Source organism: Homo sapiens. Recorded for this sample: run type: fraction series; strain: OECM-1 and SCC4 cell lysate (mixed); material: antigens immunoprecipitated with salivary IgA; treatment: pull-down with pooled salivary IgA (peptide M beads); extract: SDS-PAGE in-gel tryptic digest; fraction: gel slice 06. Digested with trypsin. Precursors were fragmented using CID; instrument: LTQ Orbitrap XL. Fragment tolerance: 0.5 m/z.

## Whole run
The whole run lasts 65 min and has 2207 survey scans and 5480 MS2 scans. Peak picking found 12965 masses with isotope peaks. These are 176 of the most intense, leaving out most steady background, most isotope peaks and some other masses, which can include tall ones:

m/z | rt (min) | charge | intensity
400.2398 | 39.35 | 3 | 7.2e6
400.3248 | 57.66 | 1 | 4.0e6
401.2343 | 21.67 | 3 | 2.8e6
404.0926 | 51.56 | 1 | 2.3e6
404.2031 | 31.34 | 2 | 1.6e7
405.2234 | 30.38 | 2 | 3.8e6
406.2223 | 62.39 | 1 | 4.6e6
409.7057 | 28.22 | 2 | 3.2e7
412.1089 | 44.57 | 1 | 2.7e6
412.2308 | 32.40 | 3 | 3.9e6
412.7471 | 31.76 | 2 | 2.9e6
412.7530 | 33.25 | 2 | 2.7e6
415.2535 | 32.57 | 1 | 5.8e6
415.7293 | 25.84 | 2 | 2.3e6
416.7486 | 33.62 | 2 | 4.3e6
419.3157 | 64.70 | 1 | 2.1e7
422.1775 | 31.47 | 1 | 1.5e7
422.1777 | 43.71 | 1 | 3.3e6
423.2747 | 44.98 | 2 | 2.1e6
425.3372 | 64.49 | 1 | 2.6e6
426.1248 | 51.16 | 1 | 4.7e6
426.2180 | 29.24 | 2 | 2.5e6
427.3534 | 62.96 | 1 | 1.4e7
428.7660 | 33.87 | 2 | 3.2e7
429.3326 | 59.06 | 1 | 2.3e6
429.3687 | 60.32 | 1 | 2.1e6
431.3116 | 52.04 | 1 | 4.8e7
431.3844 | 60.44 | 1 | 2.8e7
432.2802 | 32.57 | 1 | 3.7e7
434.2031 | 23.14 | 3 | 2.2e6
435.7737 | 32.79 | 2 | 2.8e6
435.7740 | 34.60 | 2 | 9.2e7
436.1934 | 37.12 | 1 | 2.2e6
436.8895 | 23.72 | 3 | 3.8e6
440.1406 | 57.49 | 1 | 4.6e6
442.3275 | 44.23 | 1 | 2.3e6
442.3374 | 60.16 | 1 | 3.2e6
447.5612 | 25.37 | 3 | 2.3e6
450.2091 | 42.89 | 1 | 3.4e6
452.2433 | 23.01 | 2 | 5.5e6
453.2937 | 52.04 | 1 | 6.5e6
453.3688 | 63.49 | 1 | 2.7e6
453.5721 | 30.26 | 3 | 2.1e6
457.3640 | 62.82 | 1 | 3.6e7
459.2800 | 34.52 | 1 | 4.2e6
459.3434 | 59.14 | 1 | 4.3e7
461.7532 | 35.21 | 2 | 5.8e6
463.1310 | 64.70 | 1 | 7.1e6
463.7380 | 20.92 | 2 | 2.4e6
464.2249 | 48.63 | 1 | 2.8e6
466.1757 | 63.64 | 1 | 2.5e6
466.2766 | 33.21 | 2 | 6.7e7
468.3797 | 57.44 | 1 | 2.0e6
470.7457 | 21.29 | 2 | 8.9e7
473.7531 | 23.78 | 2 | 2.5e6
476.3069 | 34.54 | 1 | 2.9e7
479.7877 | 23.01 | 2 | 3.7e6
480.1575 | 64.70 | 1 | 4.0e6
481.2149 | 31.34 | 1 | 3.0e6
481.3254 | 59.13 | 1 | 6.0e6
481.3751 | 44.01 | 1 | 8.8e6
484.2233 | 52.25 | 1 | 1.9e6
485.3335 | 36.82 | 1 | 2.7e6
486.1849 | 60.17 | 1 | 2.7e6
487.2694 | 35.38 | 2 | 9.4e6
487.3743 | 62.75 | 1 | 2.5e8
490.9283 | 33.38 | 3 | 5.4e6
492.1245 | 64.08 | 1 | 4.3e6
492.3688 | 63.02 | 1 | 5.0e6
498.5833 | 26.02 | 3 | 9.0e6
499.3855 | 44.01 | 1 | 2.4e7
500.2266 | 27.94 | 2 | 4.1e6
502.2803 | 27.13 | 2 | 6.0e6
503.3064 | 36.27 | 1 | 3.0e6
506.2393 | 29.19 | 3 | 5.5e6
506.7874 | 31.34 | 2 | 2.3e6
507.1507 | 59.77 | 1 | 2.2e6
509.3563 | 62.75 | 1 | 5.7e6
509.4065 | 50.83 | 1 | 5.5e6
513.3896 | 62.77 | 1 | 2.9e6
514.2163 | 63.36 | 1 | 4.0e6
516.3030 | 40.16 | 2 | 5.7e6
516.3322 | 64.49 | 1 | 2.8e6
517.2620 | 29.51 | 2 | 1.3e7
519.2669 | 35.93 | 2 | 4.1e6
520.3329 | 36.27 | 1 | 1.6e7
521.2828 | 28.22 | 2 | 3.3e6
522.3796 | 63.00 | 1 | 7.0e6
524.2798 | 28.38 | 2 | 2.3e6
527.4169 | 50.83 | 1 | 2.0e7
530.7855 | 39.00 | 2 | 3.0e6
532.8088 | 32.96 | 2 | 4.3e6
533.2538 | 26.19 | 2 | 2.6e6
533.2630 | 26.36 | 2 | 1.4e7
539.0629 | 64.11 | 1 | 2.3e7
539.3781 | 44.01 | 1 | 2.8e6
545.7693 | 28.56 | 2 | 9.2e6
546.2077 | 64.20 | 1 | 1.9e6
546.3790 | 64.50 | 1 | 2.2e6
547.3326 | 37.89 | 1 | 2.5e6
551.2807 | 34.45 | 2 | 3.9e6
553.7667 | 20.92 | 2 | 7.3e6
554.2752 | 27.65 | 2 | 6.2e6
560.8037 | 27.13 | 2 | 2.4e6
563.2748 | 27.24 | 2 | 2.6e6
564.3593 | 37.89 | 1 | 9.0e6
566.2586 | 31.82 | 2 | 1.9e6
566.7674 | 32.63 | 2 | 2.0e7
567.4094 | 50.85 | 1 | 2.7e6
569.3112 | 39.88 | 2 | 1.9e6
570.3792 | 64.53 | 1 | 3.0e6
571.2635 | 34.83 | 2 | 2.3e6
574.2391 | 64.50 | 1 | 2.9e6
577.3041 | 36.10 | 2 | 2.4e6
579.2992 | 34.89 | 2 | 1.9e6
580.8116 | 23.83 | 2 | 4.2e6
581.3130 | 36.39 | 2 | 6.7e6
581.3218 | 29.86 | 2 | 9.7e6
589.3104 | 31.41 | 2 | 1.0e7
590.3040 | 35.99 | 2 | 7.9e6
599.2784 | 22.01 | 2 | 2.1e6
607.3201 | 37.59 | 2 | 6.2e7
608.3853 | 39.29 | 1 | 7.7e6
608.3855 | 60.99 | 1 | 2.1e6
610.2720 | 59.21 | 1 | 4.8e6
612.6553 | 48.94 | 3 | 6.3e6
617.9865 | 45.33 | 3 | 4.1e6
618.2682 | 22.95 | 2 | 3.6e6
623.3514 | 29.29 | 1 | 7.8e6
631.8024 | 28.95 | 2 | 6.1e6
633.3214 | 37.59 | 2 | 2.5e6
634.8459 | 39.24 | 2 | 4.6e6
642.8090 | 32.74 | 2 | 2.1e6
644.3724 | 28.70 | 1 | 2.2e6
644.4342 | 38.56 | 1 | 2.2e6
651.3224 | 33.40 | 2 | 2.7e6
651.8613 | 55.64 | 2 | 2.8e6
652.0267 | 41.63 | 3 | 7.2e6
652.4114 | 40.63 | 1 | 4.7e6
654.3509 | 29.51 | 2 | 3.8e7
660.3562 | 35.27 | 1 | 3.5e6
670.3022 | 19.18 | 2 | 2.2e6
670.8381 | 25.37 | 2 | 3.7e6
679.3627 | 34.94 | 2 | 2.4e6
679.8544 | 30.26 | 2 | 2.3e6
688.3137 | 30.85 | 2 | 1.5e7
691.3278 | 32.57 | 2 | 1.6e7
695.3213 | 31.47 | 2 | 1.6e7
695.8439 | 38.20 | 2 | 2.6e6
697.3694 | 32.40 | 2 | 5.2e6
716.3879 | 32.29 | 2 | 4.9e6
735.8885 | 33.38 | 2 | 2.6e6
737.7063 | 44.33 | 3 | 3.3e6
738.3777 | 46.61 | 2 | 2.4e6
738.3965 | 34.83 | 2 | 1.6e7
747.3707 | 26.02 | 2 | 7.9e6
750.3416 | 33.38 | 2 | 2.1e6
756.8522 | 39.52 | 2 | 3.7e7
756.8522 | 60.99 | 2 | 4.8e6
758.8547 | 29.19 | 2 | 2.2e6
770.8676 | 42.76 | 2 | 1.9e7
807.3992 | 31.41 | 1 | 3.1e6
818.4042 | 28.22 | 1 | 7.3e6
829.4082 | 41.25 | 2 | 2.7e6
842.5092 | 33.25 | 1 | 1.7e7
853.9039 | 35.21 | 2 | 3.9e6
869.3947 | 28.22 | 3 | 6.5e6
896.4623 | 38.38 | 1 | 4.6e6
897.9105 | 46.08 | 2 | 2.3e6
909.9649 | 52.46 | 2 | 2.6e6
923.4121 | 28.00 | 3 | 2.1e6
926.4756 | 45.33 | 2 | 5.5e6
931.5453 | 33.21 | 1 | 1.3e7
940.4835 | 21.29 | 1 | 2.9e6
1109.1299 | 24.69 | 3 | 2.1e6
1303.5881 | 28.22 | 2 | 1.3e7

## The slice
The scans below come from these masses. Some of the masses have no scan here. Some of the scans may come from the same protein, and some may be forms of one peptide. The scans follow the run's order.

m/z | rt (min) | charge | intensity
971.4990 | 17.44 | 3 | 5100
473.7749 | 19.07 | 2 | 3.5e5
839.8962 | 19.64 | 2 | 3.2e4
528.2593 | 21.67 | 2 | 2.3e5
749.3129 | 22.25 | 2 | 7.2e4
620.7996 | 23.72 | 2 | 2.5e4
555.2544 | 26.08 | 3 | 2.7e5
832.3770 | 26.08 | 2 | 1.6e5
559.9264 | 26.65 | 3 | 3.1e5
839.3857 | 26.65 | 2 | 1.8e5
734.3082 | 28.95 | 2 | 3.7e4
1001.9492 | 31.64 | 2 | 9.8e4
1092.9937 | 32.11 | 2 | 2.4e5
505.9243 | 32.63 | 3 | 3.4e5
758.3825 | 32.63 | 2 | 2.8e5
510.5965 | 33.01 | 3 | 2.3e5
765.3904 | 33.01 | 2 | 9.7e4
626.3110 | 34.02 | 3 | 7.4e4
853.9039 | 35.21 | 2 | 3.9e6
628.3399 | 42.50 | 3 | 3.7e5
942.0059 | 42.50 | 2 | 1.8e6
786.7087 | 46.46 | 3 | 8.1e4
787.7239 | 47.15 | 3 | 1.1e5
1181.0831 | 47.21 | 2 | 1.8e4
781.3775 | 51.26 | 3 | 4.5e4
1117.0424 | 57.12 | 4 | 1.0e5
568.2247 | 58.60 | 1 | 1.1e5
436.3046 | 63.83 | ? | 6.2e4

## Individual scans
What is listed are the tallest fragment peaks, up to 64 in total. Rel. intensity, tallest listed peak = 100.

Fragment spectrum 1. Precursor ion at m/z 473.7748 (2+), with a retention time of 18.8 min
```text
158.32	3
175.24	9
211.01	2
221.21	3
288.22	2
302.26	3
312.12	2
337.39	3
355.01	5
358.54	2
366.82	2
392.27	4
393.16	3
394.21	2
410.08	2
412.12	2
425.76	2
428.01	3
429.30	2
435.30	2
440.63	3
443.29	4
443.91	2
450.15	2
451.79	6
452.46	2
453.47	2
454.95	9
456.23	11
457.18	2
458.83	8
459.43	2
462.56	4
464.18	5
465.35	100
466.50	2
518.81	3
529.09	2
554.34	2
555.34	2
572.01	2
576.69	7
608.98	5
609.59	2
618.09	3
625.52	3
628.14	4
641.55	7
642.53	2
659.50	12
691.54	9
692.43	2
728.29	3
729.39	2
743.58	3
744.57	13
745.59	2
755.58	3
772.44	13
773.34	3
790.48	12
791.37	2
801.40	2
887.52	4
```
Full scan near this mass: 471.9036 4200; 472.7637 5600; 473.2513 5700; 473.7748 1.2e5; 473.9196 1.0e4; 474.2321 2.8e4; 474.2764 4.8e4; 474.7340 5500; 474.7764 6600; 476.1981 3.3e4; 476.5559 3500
Possible sequences: {"RVTQSSIR": "98%"}
Marked peaks: 175.24: y1 | 641.55: b6-H2O | 659.50: b6 | 691.54: y6 | 692.43: y6 iso1 | 744.57: a7 | 755.58: b7-NH3 | 772.44: b7 | 773.34: b7 iso1 | 790.48: y7 | 791.37: y7 iso1

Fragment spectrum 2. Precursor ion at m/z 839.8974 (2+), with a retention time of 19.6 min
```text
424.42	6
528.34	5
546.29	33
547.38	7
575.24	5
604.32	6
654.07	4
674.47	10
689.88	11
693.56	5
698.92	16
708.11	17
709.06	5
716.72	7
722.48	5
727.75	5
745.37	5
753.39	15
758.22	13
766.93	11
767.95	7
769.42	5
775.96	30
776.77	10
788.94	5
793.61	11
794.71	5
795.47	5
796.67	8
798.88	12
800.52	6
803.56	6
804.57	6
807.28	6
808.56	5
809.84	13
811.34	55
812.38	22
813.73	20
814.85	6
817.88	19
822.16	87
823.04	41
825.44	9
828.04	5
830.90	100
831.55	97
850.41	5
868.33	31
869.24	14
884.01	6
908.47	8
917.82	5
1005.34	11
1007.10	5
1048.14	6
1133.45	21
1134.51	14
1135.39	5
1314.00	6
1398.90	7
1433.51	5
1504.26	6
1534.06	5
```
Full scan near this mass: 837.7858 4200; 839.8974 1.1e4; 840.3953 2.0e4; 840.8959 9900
Possible sequences: {"TYTC(+71.04)NVDHKPSNTK": "70%"}
Marked peaks: 528.34: y5-H2O | 546.29: y5 | 547.38: y5 iso1 | 674.47: y6 | 698.92: y12-H2O^2 | 708.11: y12^2 | 753.39: b6 | 766.93: b13^2 | 811.34: y7 | 812.38: y7 iso1 | 830.90: precursor-H2O^2 | 850.41: b7-H2O | 868.33: b7 | 869.24: b7 iso1 | 908.47: y8-H2O | 1005.34: b8 | 1133.45: b9 | 1134.51: b9 iso1

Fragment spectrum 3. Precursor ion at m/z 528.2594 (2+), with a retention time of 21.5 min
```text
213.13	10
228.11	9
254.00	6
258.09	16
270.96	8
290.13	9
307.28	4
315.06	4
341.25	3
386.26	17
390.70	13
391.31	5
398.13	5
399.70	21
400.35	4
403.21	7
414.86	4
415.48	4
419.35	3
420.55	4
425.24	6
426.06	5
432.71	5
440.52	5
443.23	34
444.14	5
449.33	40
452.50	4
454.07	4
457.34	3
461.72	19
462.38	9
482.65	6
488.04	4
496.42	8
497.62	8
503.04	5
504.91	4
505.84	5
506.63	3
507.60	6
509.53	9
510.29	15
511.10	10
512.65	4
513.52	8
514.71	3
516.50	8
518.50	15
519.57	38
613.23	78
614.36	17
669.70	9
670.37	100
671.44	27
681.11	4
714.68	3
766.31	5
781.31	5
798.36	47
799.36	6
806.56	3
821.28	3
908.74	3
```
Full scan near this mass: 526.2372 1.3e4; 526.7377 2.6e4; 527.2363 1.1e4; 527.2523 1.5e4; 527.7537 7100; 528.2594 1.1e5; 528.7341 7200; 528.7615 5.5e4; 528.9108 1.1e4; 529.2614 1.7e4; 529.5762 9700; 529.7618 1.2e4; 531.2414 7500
Possible sequences: {"SAVQGPPERD": "99%"}
Marked peaks: 258.09: b3 | 290.13: y2 | 386.26: b4 | 390.70: y7-H2O^2 | 399.70: y7^2 | 419.35: y3 | 425.24: b5-H2O | 443.23: b5 | 444.14: b5 iso1 | 449.33: y8^2 | 461.72: b9^2 | 519.57: precursor-H2O^2 | 613.23: y5 | 614.36: y5 iso1 | 670.37: y6 | 671.44: y6 iso1 | 766.31: b8 | 781.31: y7-NH3 | 798.36: y7 | 799.36: y7 iso1

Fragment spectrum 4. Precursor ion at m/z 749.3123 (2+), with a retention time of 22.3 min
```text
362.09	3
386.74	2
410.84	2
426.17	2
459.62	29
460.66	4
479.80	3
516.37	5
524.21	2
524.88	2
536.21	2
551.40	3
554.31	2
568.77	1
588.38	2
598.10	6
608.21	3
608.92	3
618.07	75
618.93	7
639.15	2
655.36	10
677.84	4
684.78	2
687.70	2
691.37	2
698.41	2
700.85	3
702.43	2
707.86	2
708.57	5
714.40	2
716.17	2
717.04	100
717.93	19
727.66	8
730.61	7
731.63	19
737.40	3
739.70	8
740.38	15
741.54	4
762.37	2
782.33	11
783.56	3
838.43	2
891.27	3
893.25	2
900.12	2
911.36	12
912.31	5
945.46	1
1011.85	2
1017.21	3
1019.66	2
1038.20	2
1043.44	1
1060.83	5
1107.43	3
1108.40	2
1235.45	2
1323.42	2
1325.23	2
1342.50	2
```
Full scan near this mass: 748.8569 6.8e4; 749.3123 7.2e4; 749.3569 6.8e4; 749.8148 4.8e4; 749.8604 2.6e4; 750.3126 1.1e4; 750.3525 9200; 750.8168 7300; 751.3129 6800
Possible sequences: {"STDSPVEC(+71.04)M(+15.99)GQEK": "40%"}
Marked peaks: 608.21: y5 | 655.36: y11^2 | 698.41: b7-H2O | 740.38: precursor-H2O^2 | 782.33: y6 | 911.36: y7 | 912.31: y7 iso1 | 1107.43: y9 | 1108.40: y9 iso1 | 1323.42: a12

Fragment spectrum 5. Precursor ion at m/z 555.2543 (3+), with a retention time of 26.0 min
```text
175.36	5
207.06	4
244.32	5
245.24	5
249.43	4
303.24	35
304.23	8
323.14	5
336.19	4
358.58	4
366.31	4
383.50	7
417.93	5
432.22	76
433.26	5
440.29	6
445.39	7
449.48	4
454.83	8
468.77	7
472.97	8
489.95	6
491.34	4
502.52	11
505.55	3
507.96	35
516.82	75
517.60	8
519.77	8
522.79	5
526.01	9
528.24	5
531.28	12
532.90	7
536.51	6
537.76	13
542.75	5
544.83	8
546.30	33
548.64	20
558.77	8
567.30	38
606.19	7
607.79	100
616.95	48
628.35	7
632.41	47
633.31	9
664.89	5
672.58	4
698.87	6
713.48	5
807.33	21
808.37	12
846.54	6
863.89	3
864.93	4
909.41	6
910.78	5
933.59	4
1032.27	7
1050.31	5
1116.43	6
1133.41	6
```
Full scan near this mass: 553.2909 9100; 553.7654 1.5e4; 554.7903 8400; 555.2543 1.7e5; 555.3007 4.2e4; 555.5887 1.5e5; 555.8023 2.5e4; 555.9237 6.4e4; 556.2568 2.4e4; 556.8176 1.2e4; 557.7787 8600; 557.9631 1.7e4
Possible sequences: {"HYTNSSQDVTVPC(+57.02)R": "99%"}
Marked peaks: 432.22: y3 | 433.26: y3 iso1 | 507.96: b9-H2O^2 | 516.82: b9^2 | 531.28: y4 or y9^2 | 567.30: b10^2 | 607.79: b11-H2O^2 | 616.95: b11^2 | 632.41: y5 | 633.31: y5 iso1 | 713.48: y6-H2O | 846.54: y7 | 1133.41: b10

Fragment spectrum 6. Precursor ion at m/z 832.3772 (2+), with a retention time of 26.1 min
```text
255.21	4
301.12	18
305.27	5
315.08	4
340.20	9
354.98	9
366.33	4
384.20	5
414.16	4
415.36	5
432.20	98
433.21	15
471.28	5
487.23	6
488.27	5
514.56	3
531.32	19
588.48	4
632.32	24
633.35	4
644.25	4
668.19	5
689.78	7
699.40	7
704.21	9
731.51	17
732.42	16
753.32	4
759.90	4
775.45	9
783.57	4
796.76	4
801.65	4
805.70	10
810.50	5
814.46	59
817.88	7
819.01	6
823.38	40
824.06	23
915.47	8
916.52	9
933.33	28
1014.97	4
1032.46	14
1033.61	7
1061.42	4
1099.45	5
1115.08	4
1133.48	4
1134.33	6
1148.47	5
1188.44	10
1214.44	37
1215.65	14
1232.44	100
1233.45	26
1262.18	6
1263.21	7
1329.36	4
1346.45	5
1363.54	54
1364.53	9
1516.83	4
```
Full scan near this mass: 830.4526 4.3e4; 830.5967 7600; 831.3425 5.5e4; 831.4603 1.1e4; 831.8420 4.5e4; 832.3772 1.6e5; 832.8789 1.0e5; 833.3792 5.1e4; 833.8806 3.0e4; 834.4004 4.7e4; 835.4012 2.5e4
The same neutral mass as scan 5, at another charge and at about the same time. Shared peaks include that scan's b10, y3 and y5.
Possible sequences: {"HYTNSSQDVTVPC(+57.02)R": "99%"}
Marked peaks: 301.12: b2 | 384.20: b3-H2O | 414.16: y3-H2O | 432.20: y3 | 433.21: y3 iso1 | 531.32: y4 | 632.32: y5 | 633.35: y5 iso1 | 731.51: y6 | 823.38: precursor-H2O^2 | 915.47: b8-H2O | 933.33: b8 | 1032.46: b9 | 1033.61: b9 iso1 | 1061.42: y9 | 1133.48: b10 | 1148.47: y10 | 1214.44: b11-H2O | 1232.44: b11 | 1233.45: b11 iso1 | 1363.54: y12 | 1364.53: y12 iso1

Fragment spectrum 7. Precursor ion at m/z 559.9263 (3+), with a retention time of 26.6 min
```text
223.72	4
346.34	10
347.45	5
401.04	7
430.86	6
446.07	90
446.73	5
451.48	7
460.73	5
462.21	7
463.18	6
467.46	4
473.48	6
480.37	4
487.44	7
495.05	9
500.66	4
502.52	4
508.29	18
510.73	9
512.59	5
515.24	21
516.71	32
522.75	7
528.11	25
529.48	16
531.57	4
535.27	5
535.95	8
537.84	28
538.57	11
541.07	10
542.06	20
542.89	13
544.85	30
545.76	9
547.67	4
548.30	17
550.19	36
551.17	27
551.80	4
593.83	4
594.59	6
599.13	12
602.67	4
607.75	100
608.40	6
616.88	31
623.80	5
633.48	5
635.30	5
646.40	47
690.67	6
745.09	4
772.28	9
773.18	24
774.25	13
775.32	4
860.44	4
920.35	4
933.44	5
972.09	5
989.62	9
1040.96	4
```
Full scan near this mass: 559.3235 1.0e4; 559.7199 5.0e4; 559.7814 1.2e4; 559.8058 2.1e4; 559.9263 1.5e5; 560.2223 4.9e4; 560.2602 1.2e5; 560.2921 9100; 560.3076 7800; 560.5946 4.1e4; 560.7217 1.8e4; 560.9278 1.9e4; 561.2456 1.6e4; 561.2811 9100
Relative to scan 5, the neutral mass is about 14.02 Da heavier. Shared peaks include that scan's b9^2 and b11^2. Shifted by that mass: scan 5's y3 to 446.07, y5 to 646.40, y7 to 860.44.
Possible sequences: {"HYTNSSQDVTVPC(+57.02)R(+14.02)": "90%"}
Marked peaks: 430.86: y7^2 | 446.07: y3 | 495.05: y8^2 | 516.71: b9^2 | 528.11: y4-NH3 | 538.57: y9^2 | 607.75: b11-H2O^2 | 616.88: b11^2 | 646.40: y5 | 860.44: y7 | 933.44: b8

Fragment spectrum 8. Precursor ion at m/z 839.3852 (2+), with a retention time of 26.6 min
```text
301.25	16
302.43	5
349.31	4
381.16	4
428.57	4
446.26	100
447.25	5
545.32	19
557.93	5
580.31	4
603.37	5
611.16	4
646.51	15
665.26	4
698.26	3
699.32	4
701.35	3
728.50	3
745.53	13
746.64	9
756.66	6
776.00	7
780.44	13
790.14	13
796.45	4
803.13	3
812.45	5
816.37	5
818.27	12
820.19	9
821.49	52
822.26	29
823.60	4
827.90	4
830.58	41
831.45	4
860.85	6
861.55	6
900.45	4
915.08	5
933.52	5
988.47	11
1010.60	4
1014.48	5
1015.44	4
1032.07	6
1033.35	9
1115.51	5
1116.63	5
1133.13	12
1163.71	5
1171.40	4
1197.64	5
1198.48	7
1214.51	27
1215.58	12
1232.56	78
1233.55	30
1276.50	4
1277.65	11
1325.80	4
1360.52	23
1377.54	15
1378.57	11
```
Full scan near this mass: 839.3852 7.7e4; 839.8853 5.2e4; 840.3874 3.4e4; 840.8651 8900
Same neutral mass as scan 7, in a different charge state and at about the same time. Recurring here: scan 7's b8, y3 and y5.
Possible sequences: {"HYTNSSQDVTVPC(+57.02)R(+14.02)": "90%"}
Marked peaks: 301.25: b2 | 349.31: y2 | 446.26: y3 | 447.25: y3 iso1 | 545.32: y4 | 603.37: b5 | 646.51: y5 | 728.50: y6-NH3 | 745.53: y6 | 818.27: b7 | 830.58: precursor-H2O^2 | 933.52: b8 | 988.47: y8 | 1014.48: b9-H2O | 1115.51: b10-H2O | 1214.51: b11-H2O | 1232.56: b11 | 1233.55: b11 iso1 | 1276.50: y11 | 1360.52: y12-NH3 | 1377.54: y12 | 1378.57: y12 iso1

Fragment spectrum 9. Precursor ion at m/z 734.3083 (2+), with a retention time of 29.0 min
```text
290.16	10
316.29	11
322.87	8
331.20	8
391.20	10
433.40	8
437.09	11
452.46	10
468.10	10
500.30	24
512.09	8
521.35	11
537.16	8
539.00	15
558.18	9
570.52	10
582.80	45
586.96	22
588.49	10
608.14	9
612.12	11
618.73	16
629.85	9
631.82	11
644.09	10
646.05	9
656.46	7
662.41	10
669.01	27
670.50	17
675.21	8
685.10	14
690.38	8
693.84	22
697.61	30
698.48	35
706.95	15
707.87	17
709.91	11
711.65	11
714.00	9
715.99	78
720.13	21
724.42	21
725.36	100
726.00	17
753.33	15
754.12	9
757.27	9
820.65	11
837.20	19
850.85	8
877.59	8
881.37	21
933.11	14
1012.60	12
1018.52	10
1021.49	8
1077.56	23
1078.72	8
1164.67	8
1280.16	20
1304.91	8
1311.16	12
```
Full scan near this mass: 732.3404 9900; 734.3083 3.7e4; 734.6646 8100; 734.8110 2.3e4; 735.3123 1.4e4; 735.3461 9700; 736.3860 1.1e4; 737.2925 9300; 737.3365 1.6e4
Possible sequences: {"STDSPVEC(+57.02)MGQEK": "90%"}
Marked peaks: 391.20: b4 | 582.80: y10^2 | 586.96: b6 | 715.99: b7 | 725.36: precursor-H2O^2 | 881.37: y7 | 1077.56: y9 | 1078.72: y9 iso1

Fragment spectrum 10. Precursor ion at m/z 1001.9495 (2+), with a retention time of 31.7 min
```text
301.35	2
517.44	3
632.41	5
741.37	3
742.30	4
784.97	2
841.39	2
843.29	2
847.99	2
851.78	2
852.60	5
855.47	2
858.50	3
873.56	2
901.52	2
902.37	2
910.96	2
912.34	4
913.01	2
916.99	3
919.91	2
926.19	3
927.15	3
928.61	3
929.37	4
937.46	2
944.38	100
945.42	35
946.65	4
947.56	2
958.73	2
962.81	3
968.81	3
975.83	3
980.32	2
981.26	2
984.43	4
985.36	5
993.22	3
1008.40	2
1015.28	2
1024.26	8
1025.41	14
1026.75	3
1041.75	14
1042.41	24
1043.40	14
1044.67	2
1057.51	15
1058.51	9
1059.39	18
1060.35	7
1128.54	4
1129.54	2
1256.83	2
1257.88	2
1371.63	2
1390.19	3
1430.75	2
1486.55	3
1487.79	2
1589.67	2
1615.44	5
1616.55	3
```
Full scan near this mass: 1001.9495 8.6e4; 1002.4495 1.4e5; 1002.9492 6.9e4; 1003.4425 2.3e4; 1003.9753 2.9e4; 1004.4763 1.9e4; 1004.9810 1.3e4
Possible sequences: {"WNNTGC(+71.04)QALPSQDEGPSK": "90%"}
Marked peaks: 517.44: y5 | 632.41: y6 | 742.30: y7-H2O | 858.50: b7-NH3 | 929.37: b8-NH3 | 944.38: y9 | 945.42: y9 iso1 | 1042.41: b9-NH3 | 1043.40: b9-NH3 iso1 | 1057.51: y10 | 1058.51: y10 iso1 | 1059.39: b9 | 1060.35: b9 iso1 | 1371.63: b12 | 1430.75: y13 | 1486.55: b13

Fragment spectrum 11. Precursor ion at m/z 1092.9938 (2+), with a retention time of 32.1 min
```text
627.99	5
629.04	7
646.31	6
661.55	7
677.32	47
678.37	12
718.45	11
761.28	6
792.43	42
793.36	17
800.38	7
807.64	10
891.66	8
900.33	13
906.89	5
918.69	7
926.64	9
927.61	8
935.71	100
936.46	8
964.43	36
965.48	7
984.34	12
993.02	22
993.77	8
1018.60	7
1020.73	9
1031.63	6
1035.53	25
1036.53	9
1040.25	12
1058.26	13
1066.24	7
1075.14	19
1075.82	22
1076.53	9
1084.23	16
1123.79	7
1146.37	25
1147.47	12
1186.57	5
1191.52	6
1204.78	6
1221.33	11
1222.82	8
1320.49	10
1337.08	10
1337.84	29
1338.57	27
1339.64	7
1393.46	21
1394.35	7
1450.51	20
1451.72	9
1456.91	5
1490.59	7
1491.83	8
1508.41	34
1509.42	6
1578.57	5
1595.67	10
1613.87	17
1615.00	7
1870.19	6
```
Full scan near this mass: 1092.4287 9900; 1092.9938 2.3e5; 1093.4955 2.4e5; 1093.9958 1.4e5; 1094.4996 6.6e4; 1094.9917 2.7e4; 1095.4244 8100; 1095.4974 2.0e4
Possible sequences: {"LSDAGQYLC(+71.04)QAGDDSNSNKK": "75%"}
Marked peaks: 677.32: y6 | 678.37: y6 iso1 | 718.45: b7-NH3 | 792.43: y7 | 793.36: y7 iso1 | 807.64: y14^2 | 900.33: y16^2 | 926.64: y17-H2O^2 | 935.71: y17^2 | 964.43: y9 | 965.48: y9 iso1 | 993.02: y18^2 | 1018.60: y10-NH3 | 1035.53: y10 | 1036.53: y10 iso1 | 1084.23: precursor-H2O^2 | 1221.33: b11 | 1320.49: y12-NH3 | 1393.46: b13 | 1394.35: b13 iso1 | 1450.51: y13 | 1490.59: b14-H2O | 1508.41: b14 | 1509.42: b14 iso1 | 1578.57: b15-NH3 | 1595.67: b15 | 1613.87: y14 | 1615.00: y14 iso1

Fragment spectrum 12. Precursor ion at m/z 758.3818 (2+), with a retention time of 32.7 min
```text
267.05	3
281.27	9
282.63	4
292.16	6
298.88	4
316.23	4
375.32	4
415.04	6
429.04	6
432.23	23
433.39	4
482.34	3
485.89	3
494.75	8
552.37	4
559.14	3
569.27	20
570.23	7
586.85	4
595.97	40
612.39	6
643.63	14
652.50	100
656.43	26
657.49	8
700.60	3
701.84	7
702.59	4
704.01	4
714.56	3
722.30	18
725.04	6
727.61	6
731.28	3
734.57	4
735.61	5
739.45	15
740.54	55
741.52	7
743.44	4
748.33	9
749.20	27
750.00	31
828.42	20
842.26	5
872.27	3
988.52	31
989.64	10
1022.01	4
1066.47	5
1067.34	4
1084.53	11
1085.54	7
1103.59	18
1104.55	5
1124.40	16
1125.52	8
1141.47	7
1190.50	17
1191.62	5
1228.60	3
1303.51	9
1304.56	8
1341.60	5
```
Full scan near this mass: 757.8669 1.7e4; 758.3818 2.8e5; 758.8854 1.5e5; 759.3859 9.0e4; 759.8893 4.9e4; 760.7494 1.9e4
Possible sequences: {"LVLSDC(+57.02)ATSHGSLR": "99%"}
Marked peaks: 375.32: y3 | 432.23: y4 | 433.39: y4 iso1 | 494.75: y9^2 | 569.27: y5 | 570.23: y5 iso1 | 595.97: y11^2 | 652.50: y12^2 | 656.43: y6 | 657.49: y6 iso1 | 701.84: y13^2 | 739.45: y7-H2O | 749.20: precursor-H2O^2 | 828.42: y8 | 988.52: y9 | 989.64: y9 iso1 | 1066.47: b10-H2O | 1067.34: b10-H2O iso1 | 1084.53: b10 | 1103.59: y10 | 1104.55: y10 iso1 | 1141.47: b11 | 1190.50: y11 | 1191.62: y11 iso1 | 1228.60: b12 | 1303.51: y12 | 1304.56: y12 iso1 | 1341.60: b13

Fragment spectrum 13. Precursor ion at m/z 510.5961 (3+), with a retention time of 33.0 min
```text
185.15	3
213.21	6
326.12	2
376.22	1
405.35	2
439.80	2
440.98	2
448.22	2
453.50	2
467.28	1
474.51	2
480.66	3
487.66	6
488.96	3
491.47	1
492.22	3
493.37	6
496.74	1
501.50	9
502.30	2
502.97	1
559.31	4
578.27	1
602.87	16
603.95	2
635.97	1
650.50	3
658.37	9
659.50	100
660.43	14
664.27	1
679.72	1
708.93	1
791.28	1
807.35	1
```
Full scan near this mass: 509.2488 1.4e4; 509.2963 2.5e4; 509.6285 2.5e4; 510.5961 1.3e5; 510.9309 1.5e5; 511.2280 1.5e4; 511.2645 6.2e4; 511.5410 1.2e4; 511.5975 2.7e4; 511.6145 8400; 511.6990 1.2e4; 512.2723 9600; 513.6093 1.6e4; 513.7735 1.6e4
Possible sequences: {"LVLSDC(+71.04)ATSHGSLR": "35%"}
Marked peaks: 185.15: a2 | 213.21: b2 | 501.50: y9^2 | 559.31: y10^2 | 602.87: y11^2 | 650.50: y12-H2O^2 | 659.50: y12^2

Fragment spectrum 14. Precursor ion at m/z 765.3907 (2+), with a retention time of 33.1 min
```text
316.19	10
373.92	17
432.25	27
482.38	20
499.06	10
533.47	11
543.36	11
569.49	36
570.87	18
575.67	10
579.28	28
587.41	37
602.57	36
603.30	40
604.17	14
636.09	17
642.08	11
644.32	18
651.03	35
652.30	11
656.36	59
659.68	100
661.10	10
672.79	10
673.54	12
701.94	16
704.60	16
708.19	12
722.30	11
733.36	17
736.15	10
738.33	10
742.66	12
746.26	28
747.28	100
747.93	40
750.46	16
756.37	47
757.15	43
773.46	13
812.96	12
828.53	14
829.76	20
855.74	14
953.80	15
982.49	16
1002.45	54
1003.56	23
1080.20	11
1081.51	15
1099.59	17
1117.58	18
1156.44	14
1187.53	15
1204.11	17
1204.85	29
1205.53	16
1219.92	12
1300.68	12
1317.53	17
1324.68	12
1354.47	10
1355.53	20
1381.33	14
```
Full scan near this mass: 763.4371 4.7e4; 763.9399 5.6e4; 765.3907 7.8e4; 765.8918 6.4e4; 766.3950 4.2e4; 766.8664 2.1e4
Relative to scan 12, this peptide measures about 14.02 Da heavier. Shared peaks include scan 12's y4, y5, y6 and y8. Shifted by that mass, divided by the ion's charge: that scan's b13 to 1355.53, y9 to 1002.45, y10 to 1117.58, y11^2 to 602.57, y12 to 1317.53.
Possible sequences: {"LVLSDC(+71.04)ATSHGSLR": "90%"}
Marked peaks: 432.25: y4 | 569.49: y5 | 602.57: y11^2 | 656.36: y6 | 659.68: y12^2 | 756.37: precursor-H2O^2 | 773.46: b7 | 828.53: y8 | 1002.45: y9 | 1003.56: y9 iso1 | 1099.59: y10-H2O | 1117.58: y10 | 1187.53: y11-NH3 | 1300.68: y12-NH3 | 1317.53: y12 | 1355.53: b13

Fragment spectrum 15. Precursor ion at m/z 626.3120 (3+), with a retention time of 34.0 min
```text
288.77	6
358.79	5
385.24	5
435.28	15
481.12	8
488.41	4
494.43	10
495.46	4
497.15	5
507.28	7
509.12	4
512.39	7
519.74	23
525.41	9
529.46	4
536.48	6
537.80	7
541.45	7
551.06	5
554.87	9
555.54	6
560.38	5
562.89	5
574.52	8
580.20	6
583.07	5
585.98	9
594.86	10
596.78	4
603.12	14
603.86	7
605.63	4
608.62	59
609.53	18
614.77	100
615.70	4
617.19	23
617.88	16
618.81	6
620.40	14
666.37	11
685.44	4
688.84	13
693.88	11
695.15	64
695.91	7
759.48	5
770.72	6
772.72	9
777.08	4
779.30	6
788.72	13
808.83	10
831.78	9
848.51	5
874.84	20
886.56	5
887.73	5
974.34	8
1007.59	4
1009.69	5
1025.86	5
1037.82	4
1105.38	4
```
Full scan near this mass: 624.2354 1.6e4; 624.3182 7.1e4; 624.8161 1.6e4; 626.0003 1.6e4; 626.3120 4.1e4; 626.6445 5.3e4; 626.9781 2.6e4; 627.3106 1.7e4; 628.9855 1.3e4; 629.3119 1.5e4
Possible sequences: {"QSSGENC(+71.04)DVVVNTLGKR": "90%"}
Marked peaks: 551.06: y10^2 | 554.87: y15^3 | 574.52: y5 | 603.12: b6 | 620.40: precursor-H2O^3 | 693.88: b13-H2O^2 | 695.15: y12^2 | 831.78: y15^2 | 886.56: y8

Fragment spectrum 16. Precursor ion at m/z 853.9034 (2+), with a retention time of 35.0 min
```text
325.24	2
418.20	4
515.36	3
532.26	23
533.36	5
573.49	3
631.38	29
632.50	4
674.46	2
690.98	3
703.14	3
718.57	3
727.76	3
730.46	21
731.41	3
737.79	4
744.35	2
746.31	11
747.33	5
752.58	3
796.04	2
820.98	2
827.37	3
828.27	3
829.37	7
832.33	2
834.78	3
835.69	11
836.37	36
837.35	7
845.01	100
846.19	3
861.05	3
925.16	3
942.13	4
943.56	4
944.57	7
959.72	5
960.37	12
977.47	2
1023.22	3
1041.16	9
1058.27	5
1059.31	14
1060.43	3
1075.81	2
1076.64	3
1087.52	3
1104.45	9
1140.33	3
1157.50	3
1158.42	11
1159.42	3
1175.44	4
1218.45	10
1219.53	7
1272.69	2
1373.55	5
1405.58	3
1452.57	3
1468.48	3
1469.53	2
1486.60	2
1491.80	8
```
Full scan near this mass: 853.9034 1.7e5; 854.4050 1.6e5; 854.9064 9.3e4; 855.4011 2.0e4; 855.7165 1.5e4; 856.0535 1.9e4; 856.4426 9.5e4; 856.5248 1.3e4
Possible sequences: {"QSSGENC(+57.02)DVVVNTLGK": "99%"}
Marked peaks: 418.20: y4 | 532.26: y5 | 533.36: y5 iso1 | 631.38: y6 | 632.50: y6 iso1 | 674.46: y12^2 | 730.46: y7 | 731.41: y7 iso1 | 746.31: b7-NH3 or y14^2 | 829.37: y8 | 845.01: precursor-H2O^2 | 944.57: y9 | 960.37: b9-NH3 | 977.47: b9 | 1058.27: b10-H2O | 1059.31: b10-NH3 | 1060.43: b10-NH3 iso1 | 1087.52: y10-NH3 | 1104.45: y10 | 1157.50: b11-H2O | 1158.42: b11-NH3 | 1159.42: b11-NH3 iso1 | 1175.44: b11 | 1218.45: y11 | 1219.53: y11 iso1 | 1373.55: b13-NH3 | 1486.60: b14-NH3 | 1491.80: y14

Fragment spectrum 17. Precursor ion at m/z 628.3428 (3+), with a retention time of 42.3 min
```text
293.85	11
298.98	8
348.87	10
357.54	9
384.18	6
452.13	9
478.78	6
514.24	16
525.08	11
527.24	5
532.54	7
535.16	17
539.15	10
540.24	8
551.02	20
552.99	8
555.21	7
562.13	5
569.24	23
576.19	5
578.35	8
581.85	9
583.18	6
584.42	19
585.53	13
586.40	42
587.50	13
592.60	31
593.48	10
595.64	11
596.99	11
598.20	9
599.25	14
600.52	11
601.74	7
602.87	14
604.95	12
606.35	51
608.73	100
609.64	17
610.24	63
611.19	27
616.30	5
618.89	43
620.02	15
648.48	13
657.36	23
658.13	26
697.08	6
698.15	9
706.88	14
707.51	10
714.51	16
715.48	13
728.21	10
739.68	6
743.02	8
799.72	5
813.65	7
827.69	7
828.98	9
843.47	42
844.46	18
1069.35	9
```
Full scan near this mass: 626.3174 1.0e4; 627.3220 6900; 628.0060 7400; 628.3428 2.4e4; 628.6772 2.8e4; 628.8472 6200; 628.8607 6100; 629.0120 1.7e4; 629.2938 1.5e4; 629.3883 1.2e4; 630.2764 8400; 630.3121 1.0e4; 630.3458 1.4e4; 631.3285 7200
Possible sequences: {"E(+14.02)LAKMKQEPVKPEEGR": "45%"}
Marked peaks: 714.51: y12^2 | 843.47: b7 | 844.46: b7 iso1

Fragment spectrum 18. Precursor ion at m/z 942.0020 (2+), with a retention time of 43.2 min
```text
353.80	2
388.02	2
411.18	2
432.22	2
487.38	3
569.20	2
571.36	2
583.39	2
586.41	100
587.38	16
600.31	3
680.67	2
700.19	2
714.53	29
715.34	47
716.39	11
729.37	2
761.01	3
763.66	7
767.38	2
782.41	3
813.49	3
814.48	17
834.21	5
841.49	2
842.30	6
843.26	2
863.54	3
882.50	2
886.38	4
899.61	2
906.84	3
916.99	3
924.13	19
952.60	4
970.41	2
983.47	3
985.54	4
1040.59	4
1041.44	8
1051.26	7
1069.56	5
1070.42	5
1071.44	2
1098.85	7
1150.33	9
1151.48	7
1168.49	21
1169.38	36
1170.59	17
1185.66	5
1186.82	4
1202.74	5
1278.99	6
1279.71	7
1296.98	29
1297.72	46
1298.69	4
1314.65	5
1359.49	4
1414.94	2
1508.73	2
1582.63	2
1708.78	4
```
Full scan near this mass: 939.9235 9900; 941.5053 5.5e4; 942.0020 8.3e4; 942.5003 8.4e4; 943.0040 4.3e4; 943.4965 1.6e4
Possible sequences: {"E(+14.02)LAKMKQEPVKPEEGR": "70%", "ELAKMK(+14.02)QEPVKPEEGR": "5%", "ELAK(+14.02)MKQEPVKPEEGR": "5%"}
These differ only in where the modification sits.
Marked peaks (best match): 587.38: b5 or y5 | 714.53: y12^2 | 715.34: y6 or b6 | 814.48: y7 | 1040.59: y9 | 1041.44: a9 | 1069.56: b9 | 1168.49: y10 or b10 | 1296.98: b11 or y11 | 1708.78: b15

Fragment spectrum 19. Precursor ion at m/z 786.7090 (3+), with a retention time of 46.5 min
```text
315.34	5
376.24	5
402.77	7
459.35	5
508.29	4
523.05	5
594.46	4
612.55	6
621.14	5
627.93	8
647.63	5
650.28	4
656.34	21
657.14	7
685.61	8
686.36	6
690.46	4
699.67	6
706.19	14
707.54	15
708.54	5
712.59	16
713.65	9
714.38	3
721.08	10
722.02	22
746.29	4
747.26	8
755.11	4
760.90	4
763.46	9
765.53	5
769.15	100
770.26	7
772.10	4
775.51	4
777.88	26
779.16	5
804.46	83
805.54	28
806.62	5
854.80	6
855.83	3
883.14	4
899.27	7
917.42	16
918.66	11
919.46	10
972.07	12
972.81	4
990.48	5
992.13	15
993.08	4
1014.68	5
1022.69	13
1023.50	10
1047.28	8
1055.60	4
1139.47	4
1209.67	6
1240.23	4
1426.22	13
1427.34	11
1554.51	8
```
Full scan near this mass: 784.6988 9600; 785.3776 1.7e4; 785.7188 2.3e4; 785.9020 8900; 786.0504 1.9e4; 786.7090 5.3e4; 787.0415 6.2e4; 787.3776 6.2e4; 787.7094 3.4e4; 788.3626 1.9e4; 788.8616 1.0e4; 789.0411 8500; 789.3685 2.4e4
Possible sequences: {"KGETFSC(+47.98)M(+15.99)VGHEALPLAFTQK": "90%"}
Marked peaks: 376.24: y3 | 402.77: y7^2 | 459.35: y8^2 | 523.05: y4 | 621.14: b11^2 | 627.93: y11^2 | 650.28: b6 | 656.34: y12^2 | 685.61: b12^2 | 706.19: y13^2 | 712.59: b13-H2O^2 or b13-NH3^2 | 721.08: b13^2 | 769.15: b14-H2O^2 or b14-NH3^2 | 777.88: b14^2 | 804.46: y7 | 805.54: y7 iso1 | 854.80: y15^2 | 917.42: y8 | 972.07: y17^2 | 992.13: b18^2 | 1022.69: y18^2 | 1047.28: b9 | 1554.51: b14

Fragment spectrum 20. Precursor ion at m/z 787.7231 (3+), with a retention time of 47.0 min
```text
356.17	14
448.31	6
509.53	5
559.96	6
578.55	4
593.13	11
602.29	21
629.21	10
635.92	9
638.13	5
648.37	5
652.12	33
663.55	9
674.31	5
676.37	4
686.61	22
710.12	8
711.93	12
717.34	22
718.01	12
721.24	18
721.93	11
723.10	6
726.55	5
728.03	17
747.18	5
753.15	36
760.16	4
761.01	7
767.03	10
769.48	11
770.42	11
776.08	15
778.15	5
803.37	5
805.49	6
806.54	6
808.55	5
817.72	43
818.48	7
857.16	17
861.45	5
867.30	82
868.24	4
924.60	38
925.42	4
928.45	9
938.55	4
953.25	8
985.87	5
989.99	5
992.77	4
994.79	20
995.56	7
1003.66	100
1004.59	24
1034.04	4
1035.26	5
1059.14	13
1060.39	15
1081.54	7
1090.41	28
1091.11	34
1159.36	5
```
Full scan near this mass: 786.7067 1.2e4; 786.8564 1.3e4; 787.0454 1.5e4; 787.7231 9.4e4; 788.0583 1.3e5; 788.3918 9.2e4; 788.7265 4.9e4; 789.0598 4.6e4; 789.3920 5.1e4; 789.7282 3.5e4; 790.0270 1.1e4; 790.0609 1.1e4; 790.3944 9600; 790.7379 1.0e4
Possible sequences: {"LAGKPTHVNVSVVMAEVDGTC(+71.04)Y": "90%"}
Marked peaks: 356.17: y2 | 593.13: b12-H2O^2 | 602.29: b12^2 | 629.21: y5 | 652.12: b13^2 | 710.12: y6-H2O | 717.34: b14^2 | 728.03: y6 | 753.15: b15^2 | 817.72: b16^2 | 857.16: y7 | 867.30: b17^2 | 924.60: b18^2 | 953.25: b19^2 | 1003.66: b20^2 | 1059.14: y9 | 1060.39: y19^2 | 1090.41: b21^2

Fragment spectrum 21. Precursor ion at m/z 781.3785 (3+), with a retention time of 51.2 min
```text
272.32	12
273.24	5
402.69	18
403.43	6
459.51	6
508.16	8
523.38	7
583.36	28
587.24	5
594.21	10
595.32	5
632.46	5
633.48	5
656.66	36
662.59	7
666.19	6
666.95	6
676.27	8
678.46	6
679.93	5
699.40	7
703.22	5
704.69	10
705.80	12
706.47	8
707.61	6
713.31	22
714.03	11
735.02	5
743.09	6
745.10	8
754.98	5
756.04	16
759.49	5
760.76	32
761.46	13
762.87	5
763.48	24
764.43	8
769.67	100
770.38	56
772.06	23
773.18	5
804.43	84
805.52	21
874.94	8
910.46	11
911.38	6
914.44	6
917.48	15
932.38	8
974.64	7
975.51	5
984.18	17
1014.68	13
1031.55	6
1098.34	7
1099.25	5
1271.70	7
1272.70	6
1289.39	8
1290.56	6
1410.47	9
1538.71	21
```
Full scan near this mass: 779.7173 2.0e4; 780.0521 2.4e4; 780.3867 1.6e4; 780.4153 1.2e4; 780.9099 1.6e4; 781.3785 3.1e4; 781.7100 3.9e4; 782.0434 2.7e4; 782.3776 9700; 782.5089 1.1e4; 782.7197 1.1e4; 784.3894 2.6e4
Against scan 19, the neutral mass is about 15.99 Da lighter. The peaks in common include that scan's y4, y7, y7^2, y8, y8^2 and y13^2. Shifted by that mass, divided by the ion's charge: scan 19's b9 to 1031.55, b13^2 to 713.31, b14 to 1538.71, b14^2 to 769.67, b18^2 to 984.18.
Possible sequences: {"KGETFSC(+47.98)MVGHEALPLAFTQK": "85%"}
Marked peaks: 402.69: y7^2 | 459.51: y8^2 | 523.38: y4 | 594.21: y5 | 656.66: y12^2 or b18^3 | 704.69: b13-NH3^2 or b13-H2O^2 | 705.80: y13^2 | 713.31: b13^2 | 760.76: b14-H2O^2 | 769.67: b14^2 | 804.43: y7 | 805.52: y7 iso1 | 874.94: b16^2 | 910.46: b17^2 | 917.48: y8 | 932.38: b8 | 984.18: b18^2 | 1014.68: y18^2 | 1031.55: b9 | 1538.71: b14

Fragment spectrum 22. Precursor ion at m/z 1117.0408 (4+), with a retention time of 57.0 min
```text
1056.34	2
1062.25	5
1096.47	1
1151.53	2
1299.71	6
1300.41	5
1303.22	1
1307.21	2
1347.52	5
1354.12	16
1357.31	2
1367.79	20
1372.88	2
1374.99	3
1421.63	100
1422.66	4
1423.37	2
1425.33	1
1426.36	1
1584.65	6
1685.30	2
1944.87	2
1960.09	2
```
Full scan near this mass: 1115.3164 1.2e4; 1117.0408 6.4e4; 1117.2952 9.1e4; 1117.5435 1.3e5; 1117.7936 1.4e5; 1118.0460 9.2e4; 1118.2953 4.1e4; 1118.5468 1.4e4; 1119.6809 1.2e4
Possible sequences: {"ISIWPALTQVAIQYLSC(+57.02)PMC(+57.02)SWQSEC(+57.02)IFTKNSHFHPK": "60%"}
Marked peaks: 1367.79: b23^2 | 1421.63: b13 | 1422.66: b13 iso1 | 1584.65: b14 | 1944.87: b17

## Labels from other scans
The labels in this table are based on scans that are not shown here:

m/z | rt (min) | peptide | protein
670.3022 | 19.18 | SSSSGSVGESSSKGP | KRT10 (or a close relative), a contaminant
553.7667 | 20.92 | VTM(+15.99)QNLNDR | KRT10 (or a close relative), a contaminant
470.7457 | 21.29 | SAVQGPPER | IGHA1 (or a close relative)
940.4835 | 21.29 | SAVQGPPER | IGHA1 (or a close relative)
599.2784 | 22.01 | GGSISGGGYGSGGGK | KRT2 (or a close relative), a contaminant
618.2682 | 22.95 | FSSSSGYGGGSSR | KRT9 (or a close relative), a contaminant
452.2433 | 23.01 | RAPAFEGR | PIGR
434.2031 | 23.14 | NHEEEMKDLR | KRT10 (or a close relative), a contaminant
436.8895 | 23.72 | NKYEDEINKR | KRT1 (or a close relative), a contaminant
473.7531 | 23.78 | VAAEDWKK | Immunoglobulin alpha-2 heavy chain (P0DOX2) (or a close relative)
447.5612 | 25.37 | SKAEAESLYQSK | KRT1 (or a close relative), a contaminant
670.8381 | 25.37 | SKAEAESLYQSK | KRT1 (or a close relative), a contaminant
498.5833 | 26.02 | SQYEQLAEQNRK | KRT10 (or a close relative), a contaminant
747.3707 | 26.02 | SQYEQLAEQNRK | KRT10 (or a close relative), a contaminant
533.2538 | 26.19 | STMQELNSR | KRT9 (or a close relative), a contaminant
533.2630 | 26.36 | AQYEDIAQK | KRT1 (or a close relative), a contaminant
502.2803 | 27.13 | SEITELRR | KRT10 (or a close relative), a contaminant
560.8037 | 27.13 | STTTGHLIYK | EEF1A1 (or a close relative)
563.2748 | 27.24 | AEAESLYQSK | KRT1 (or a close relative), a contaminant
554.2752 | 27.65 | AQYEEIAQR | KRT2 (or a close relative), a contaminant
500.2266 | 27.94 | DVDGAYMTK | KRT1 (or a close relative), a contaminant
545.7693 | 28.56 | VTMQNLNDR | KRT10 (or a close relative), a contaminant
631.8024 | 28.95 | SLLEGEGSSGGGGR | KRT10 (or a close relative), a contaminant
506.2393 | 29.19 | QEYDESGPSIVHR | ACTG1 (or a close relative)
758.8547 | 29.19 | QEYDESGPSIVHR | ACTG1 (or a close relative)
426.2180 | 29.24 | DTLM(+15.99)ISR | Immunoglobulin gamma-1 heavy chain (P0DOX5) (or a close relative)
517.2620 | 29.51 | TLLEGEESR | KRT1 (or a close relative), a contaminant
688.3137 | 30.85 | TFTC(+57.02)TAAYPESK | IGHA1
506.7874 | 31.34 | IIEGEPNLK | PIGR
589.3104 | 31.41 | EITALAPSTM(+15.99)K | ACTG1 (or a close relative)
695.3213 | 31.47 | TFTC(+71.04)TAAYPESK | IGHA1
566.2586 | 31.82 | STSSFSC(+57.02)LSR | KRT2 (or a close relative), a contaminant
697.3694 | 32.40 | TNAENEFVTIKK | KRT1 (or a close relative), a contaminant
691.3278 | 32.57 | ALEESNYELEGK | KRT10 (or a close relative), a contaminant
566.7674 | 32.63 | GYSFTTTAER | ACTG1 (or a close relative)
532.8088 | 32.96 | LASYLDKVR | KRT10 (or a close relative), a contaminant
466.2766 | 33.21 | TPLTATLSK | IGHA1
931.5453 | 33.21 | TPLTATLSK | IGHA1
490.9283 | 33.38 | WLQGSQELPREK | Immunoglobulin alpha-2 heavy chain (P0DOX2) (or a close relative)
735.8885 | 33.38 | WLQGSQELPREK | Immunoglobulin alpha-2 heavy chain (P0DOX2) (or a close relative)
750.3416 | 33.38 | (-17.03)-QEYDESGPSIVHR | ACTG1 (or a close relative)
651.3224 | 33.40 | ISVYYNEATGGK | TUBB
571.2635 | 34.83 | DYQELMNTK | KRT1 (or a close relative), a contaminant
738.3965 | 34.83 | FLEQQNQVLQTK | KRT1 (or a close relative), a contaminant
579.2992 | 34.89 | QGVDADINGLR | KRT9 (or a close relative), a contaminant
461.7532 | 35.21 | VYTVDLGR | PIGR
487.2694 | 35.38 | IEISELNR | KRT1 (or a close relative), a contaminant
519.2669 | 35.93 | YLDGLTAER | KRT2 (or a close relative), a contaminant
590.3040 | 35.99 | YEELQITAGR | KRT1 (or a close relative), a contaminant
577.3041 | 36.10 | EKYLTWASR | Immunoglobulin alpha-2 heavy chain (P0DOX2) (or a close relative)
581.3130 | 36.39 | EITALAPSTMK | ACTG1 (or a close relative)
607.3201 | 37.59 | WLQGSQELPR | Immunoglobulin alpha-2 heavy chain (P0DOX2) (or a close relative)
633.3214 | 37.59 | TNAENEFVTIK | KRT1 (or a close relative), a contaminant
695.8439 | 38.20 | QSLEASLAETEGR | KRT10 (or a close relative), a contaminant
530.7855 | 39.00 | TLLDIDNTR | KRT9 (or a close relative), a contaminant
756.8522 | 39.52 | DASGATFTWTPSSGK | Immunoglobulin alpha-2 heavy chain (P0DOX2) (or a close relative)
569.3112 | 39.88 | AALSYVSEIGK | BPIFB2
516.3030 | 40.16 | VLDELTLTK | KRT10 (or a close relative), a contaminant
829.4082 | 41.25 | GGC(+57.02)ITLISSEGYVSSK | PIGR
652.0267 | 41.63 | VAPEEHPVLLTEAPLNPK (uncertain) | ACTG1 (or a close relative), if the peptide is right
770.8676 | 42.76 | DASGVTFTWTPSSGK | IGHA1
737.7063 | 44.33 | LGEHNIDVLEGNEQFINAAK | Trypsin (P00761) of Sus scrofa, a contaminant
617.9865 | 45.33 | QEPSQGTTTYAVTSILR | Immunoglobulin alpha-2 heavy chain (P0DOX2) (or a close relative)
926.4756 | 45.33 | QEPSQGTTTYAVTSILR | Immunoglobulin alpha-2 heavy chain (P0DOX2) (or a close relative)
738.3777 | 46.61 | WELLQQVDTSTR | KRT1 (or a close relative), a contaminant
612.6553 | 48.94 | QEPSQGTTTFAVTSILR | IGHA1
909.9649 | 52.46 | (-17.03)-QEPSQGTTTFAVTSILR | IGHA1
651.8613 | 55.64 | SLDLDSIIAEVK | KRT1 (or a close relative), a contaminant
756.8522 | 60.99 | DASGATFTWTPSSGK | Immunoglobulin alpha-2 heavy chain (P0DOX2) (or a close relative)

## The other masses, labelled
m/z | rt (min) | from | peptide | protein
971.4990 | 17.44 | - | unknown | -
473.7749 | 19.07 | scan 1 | RVTQSSIR | BPIFB2
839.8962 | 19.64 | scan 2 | TYTC(+71.04)NVDHKPSNTK (uncertain) | IGHG2 (or a close relative), if the peptide is right
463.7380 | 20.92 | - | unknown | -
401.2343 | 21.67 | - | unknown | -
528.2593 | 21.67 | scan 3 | SAVQGPPERD | IGHA1 (or a close relative)
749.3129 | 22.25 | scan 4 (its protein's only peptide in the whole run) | STDSPVEC(+71.04)M(+15.99)GQEK (only a guess) | F3, if the peptide is right (rests on one peptide)
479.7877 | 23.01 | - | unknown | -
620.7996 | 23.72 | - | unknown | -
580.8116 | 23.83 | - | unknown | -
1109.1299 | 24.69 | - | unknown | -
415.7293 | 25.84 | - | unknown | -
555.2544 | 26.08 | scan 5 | HYTNSSQDVTVPC(+57.02)R | Immunoglobulin alpha-2 heavy chain (P0DOX2) (or a close relative)
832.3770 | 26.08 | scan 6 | HYTNSSQDVTVPC(+57.02)R | Immunoglobulin alpha-2 heavy chain (P0DOX2) (or a close relative)
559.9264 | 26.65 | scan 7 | HYTNSSQDVTVPC(+57.02)R(+14.02) | Immunoglobulin alpha-2 heavy chain (P0DOX2) (or a close relative)
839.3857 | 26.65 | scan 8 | HYTNSSQDVTVPC(+57.02)R(+14.02) | Immunoglobulin alpha-2 heavy chain (P0DOX2) (or a close relative)
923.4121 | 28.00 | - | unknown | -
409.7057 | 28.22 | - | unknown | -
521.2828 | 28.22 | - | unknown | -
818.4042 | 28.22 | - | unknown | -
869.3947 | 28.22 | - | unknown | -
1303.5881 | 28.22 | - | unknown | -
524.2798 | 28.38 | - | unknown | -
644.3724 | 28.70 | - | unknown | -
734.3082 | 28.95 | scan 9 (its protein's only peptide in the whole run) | STDSPVEC(+57.02)MGQEK | F3 (rests on one peptide)
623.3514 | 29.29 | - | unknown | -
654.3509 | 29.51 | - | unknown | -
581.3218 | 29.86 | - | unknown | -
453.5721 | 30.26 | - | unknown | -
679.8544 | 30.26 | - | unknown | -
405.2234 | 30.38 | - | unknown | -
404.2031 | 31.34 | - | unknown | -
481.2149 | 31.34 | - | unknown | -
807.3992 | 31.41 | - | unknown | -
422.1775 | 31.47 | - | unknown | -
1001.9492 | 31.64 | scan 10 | WNNTGC(+71.04)QALPSQDEGPSK | PIGR
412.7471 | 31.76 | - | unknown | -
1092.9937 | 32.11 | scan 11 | LSDAGQYLC(+71.04)QAGDDSNSNKK (uncertain) | PIGR, if the peptide is right
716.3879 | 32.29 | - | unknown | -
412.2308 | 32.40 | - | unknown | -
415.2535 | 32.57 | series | likely an ethoxylated polymer, in a series with steps of C2H4O | -
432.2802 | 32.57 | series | likely an ethoxylated polymer, in a series with steps of C2H4O | -
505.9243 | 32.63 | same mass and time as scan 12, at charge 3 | LVLSDC(+57.02)ATSHGSLR | BPIFB1
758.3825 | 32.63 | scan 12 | LVLSDC(+57.02)ATSHGSLR | BPIFB1
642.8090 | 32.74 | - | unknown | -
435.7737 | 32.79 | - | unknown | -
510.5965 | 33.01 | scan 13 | LVLSDC(+71.04)ATSHGSLR (only a guess) | BPIFB1, if the peptide is right
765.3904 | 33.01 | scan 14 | LVLSDC(+71.04)ATSHGSLR | BPIFB1
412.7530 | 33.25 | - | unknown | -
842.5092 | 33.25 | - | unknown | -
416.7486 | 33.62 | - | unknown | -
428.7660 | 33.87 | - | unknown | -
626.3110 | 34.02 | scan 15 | QSSGENC(+71.04)DVVVNTLGKR | PIGR
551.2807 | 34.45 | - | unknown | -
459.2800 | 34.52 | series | likely an ethoxylated polymer, in a series with steps of C2H4O | -
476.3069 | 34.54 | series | likely an ethoxylated polymer, in a series with steps of C2H4O | -
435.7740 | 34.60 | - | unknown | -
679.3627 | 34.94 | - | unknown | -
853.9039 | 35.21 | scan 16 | QSSGENC(+57.02)DVVVNTLGK | PIGR
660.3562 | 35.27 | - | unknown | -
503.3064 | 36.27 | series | likely an ethoxylated polymer, in a series with steps of C2H4O | -
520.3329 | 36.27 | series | likely an ethoxylated polymer, in a series with steps of C2H4O | -
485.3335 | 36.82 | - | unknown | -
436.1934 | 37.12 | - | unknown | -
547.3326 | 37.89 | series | likely an ethoxylated polymer, in a series with steps of C2H4O | -
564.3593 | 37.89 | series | likely an ethoxylated polymer, in a series with steps of C2H4O | -
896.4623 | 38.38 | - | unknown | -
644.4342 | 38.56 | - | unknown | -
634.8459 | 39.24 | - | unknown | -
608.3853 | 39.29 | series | likely an ethoxylated polymer, in a series with steps of C2H4O | -
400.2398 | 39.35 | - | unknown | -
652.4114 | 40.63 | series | likely an ethoxylated polymer, in a series with steps of C2H4O | -
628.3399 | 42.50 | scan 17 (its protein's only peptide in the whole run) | E(+14.02)LAKMKQEPVKPEEGR (only a guess) | RHOA, if the peptide is right (rests on one peptide)
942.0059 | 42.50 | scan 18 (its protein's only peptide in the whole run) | E(+14.02)LAKMKQEPVKPEEGR (site uncertain) | RHOA (rests on one peptide)
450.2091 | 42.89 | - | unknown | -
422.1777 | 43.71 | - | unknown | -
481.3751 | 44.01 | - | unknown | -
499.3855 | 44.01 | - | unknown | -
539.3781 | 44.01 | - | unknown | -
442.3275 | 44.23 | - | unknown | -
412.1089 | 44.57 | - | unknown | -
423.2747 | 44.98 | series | likely an ethoxylated polymer, in a series with steps of C2H4O | -
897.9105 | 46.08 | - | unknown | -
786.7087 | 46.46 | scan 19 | KGETFSC(+47.98)M(+15.99)VGHEALPLAFTQK | Immunoglobulin alpha-2 heavy chain (P0DOX2) (or a close relative)
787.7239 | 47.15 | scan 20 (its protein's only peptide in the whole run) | LAGKPTHVNVSVVMAEVDGTC(+71.04)Y | IGHA1 (rests on one peptide)
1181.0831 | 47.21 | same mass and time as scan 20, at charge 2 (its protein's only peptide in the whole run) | LAGKPTHVNVSVVMAEVDGTC(+71.04)Y | IGHA1 (rests on one peptide)
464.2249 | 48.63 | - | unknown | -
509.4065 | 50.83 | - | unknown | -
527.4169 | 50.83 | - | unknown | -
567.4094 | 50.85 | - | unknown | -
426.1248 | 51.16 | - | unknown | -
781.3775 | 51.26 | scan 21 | KGETFSC(+47.98)MVGHEALPLAFTQK | Immunoglobulin alpha-2 heavy chain (P0DOX2) (or a close relative)
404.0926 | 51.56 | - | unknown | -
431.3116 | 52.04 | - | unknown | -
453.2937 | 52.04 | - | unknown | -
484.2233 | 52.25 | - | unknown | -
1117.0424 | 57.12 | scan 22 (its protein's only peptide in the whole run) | ISIWPALTQVAIQYLSC(+57.02)PMC(+57.02)SWQSEC(+57.02)IFTKNSHFHPK (uncertain) | ZBED6, if the peptide is right (rests on one peptide)
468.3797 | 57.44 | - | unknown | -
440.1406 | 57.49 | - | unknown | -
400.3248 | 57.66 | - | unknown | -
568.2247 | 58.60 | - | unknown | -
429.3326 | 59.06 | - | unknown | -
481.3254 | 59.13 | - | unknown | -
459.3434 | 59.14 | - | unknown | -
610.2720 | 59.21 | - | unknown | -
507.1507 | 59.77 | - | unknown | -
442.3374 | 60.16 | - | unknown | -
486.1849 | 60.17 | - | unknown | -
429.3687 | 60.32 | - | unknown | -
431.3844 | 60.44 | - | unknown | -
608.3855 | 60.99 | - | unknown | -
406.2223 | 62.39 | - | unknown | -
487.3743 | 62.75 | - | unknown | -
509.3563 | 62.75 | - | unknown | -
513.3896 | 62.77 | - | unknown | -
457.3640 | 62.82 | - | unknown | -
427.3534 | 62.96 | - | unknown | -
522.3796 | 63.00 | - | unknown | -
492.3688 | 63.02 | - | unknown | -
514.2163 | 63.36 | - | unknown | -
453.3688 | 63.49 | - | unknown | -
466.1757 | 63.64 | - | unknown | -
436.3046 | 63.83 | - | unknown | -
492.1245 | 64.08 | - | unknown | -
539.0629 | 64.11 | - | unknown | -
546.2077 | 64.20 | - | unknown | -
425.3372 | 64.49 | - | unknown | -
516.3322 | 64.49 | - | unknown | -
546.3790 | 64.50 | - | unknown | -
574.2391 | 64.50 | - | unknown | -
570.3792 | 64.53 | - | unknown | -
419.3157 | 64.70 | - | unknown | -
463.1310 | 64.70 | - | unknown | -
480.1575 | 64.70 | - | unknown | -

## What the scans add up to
- Scans 5, 6, 7, 8, 19 and 21: 2 peptides of Immunoglobulin alpha-2 heavy chain (P0DOX2). These scans cover residues 204-217 and 409-429 of its 455 residues. Each could also come from a close relative.
- Scans 10, 15 and 16: 3 peptides of Polymeric immunoglobulin receptor (PIGR, P01833). These scans cover residues 273-289 and 498-515 of its 764 residues. Scan 11 may belong here too.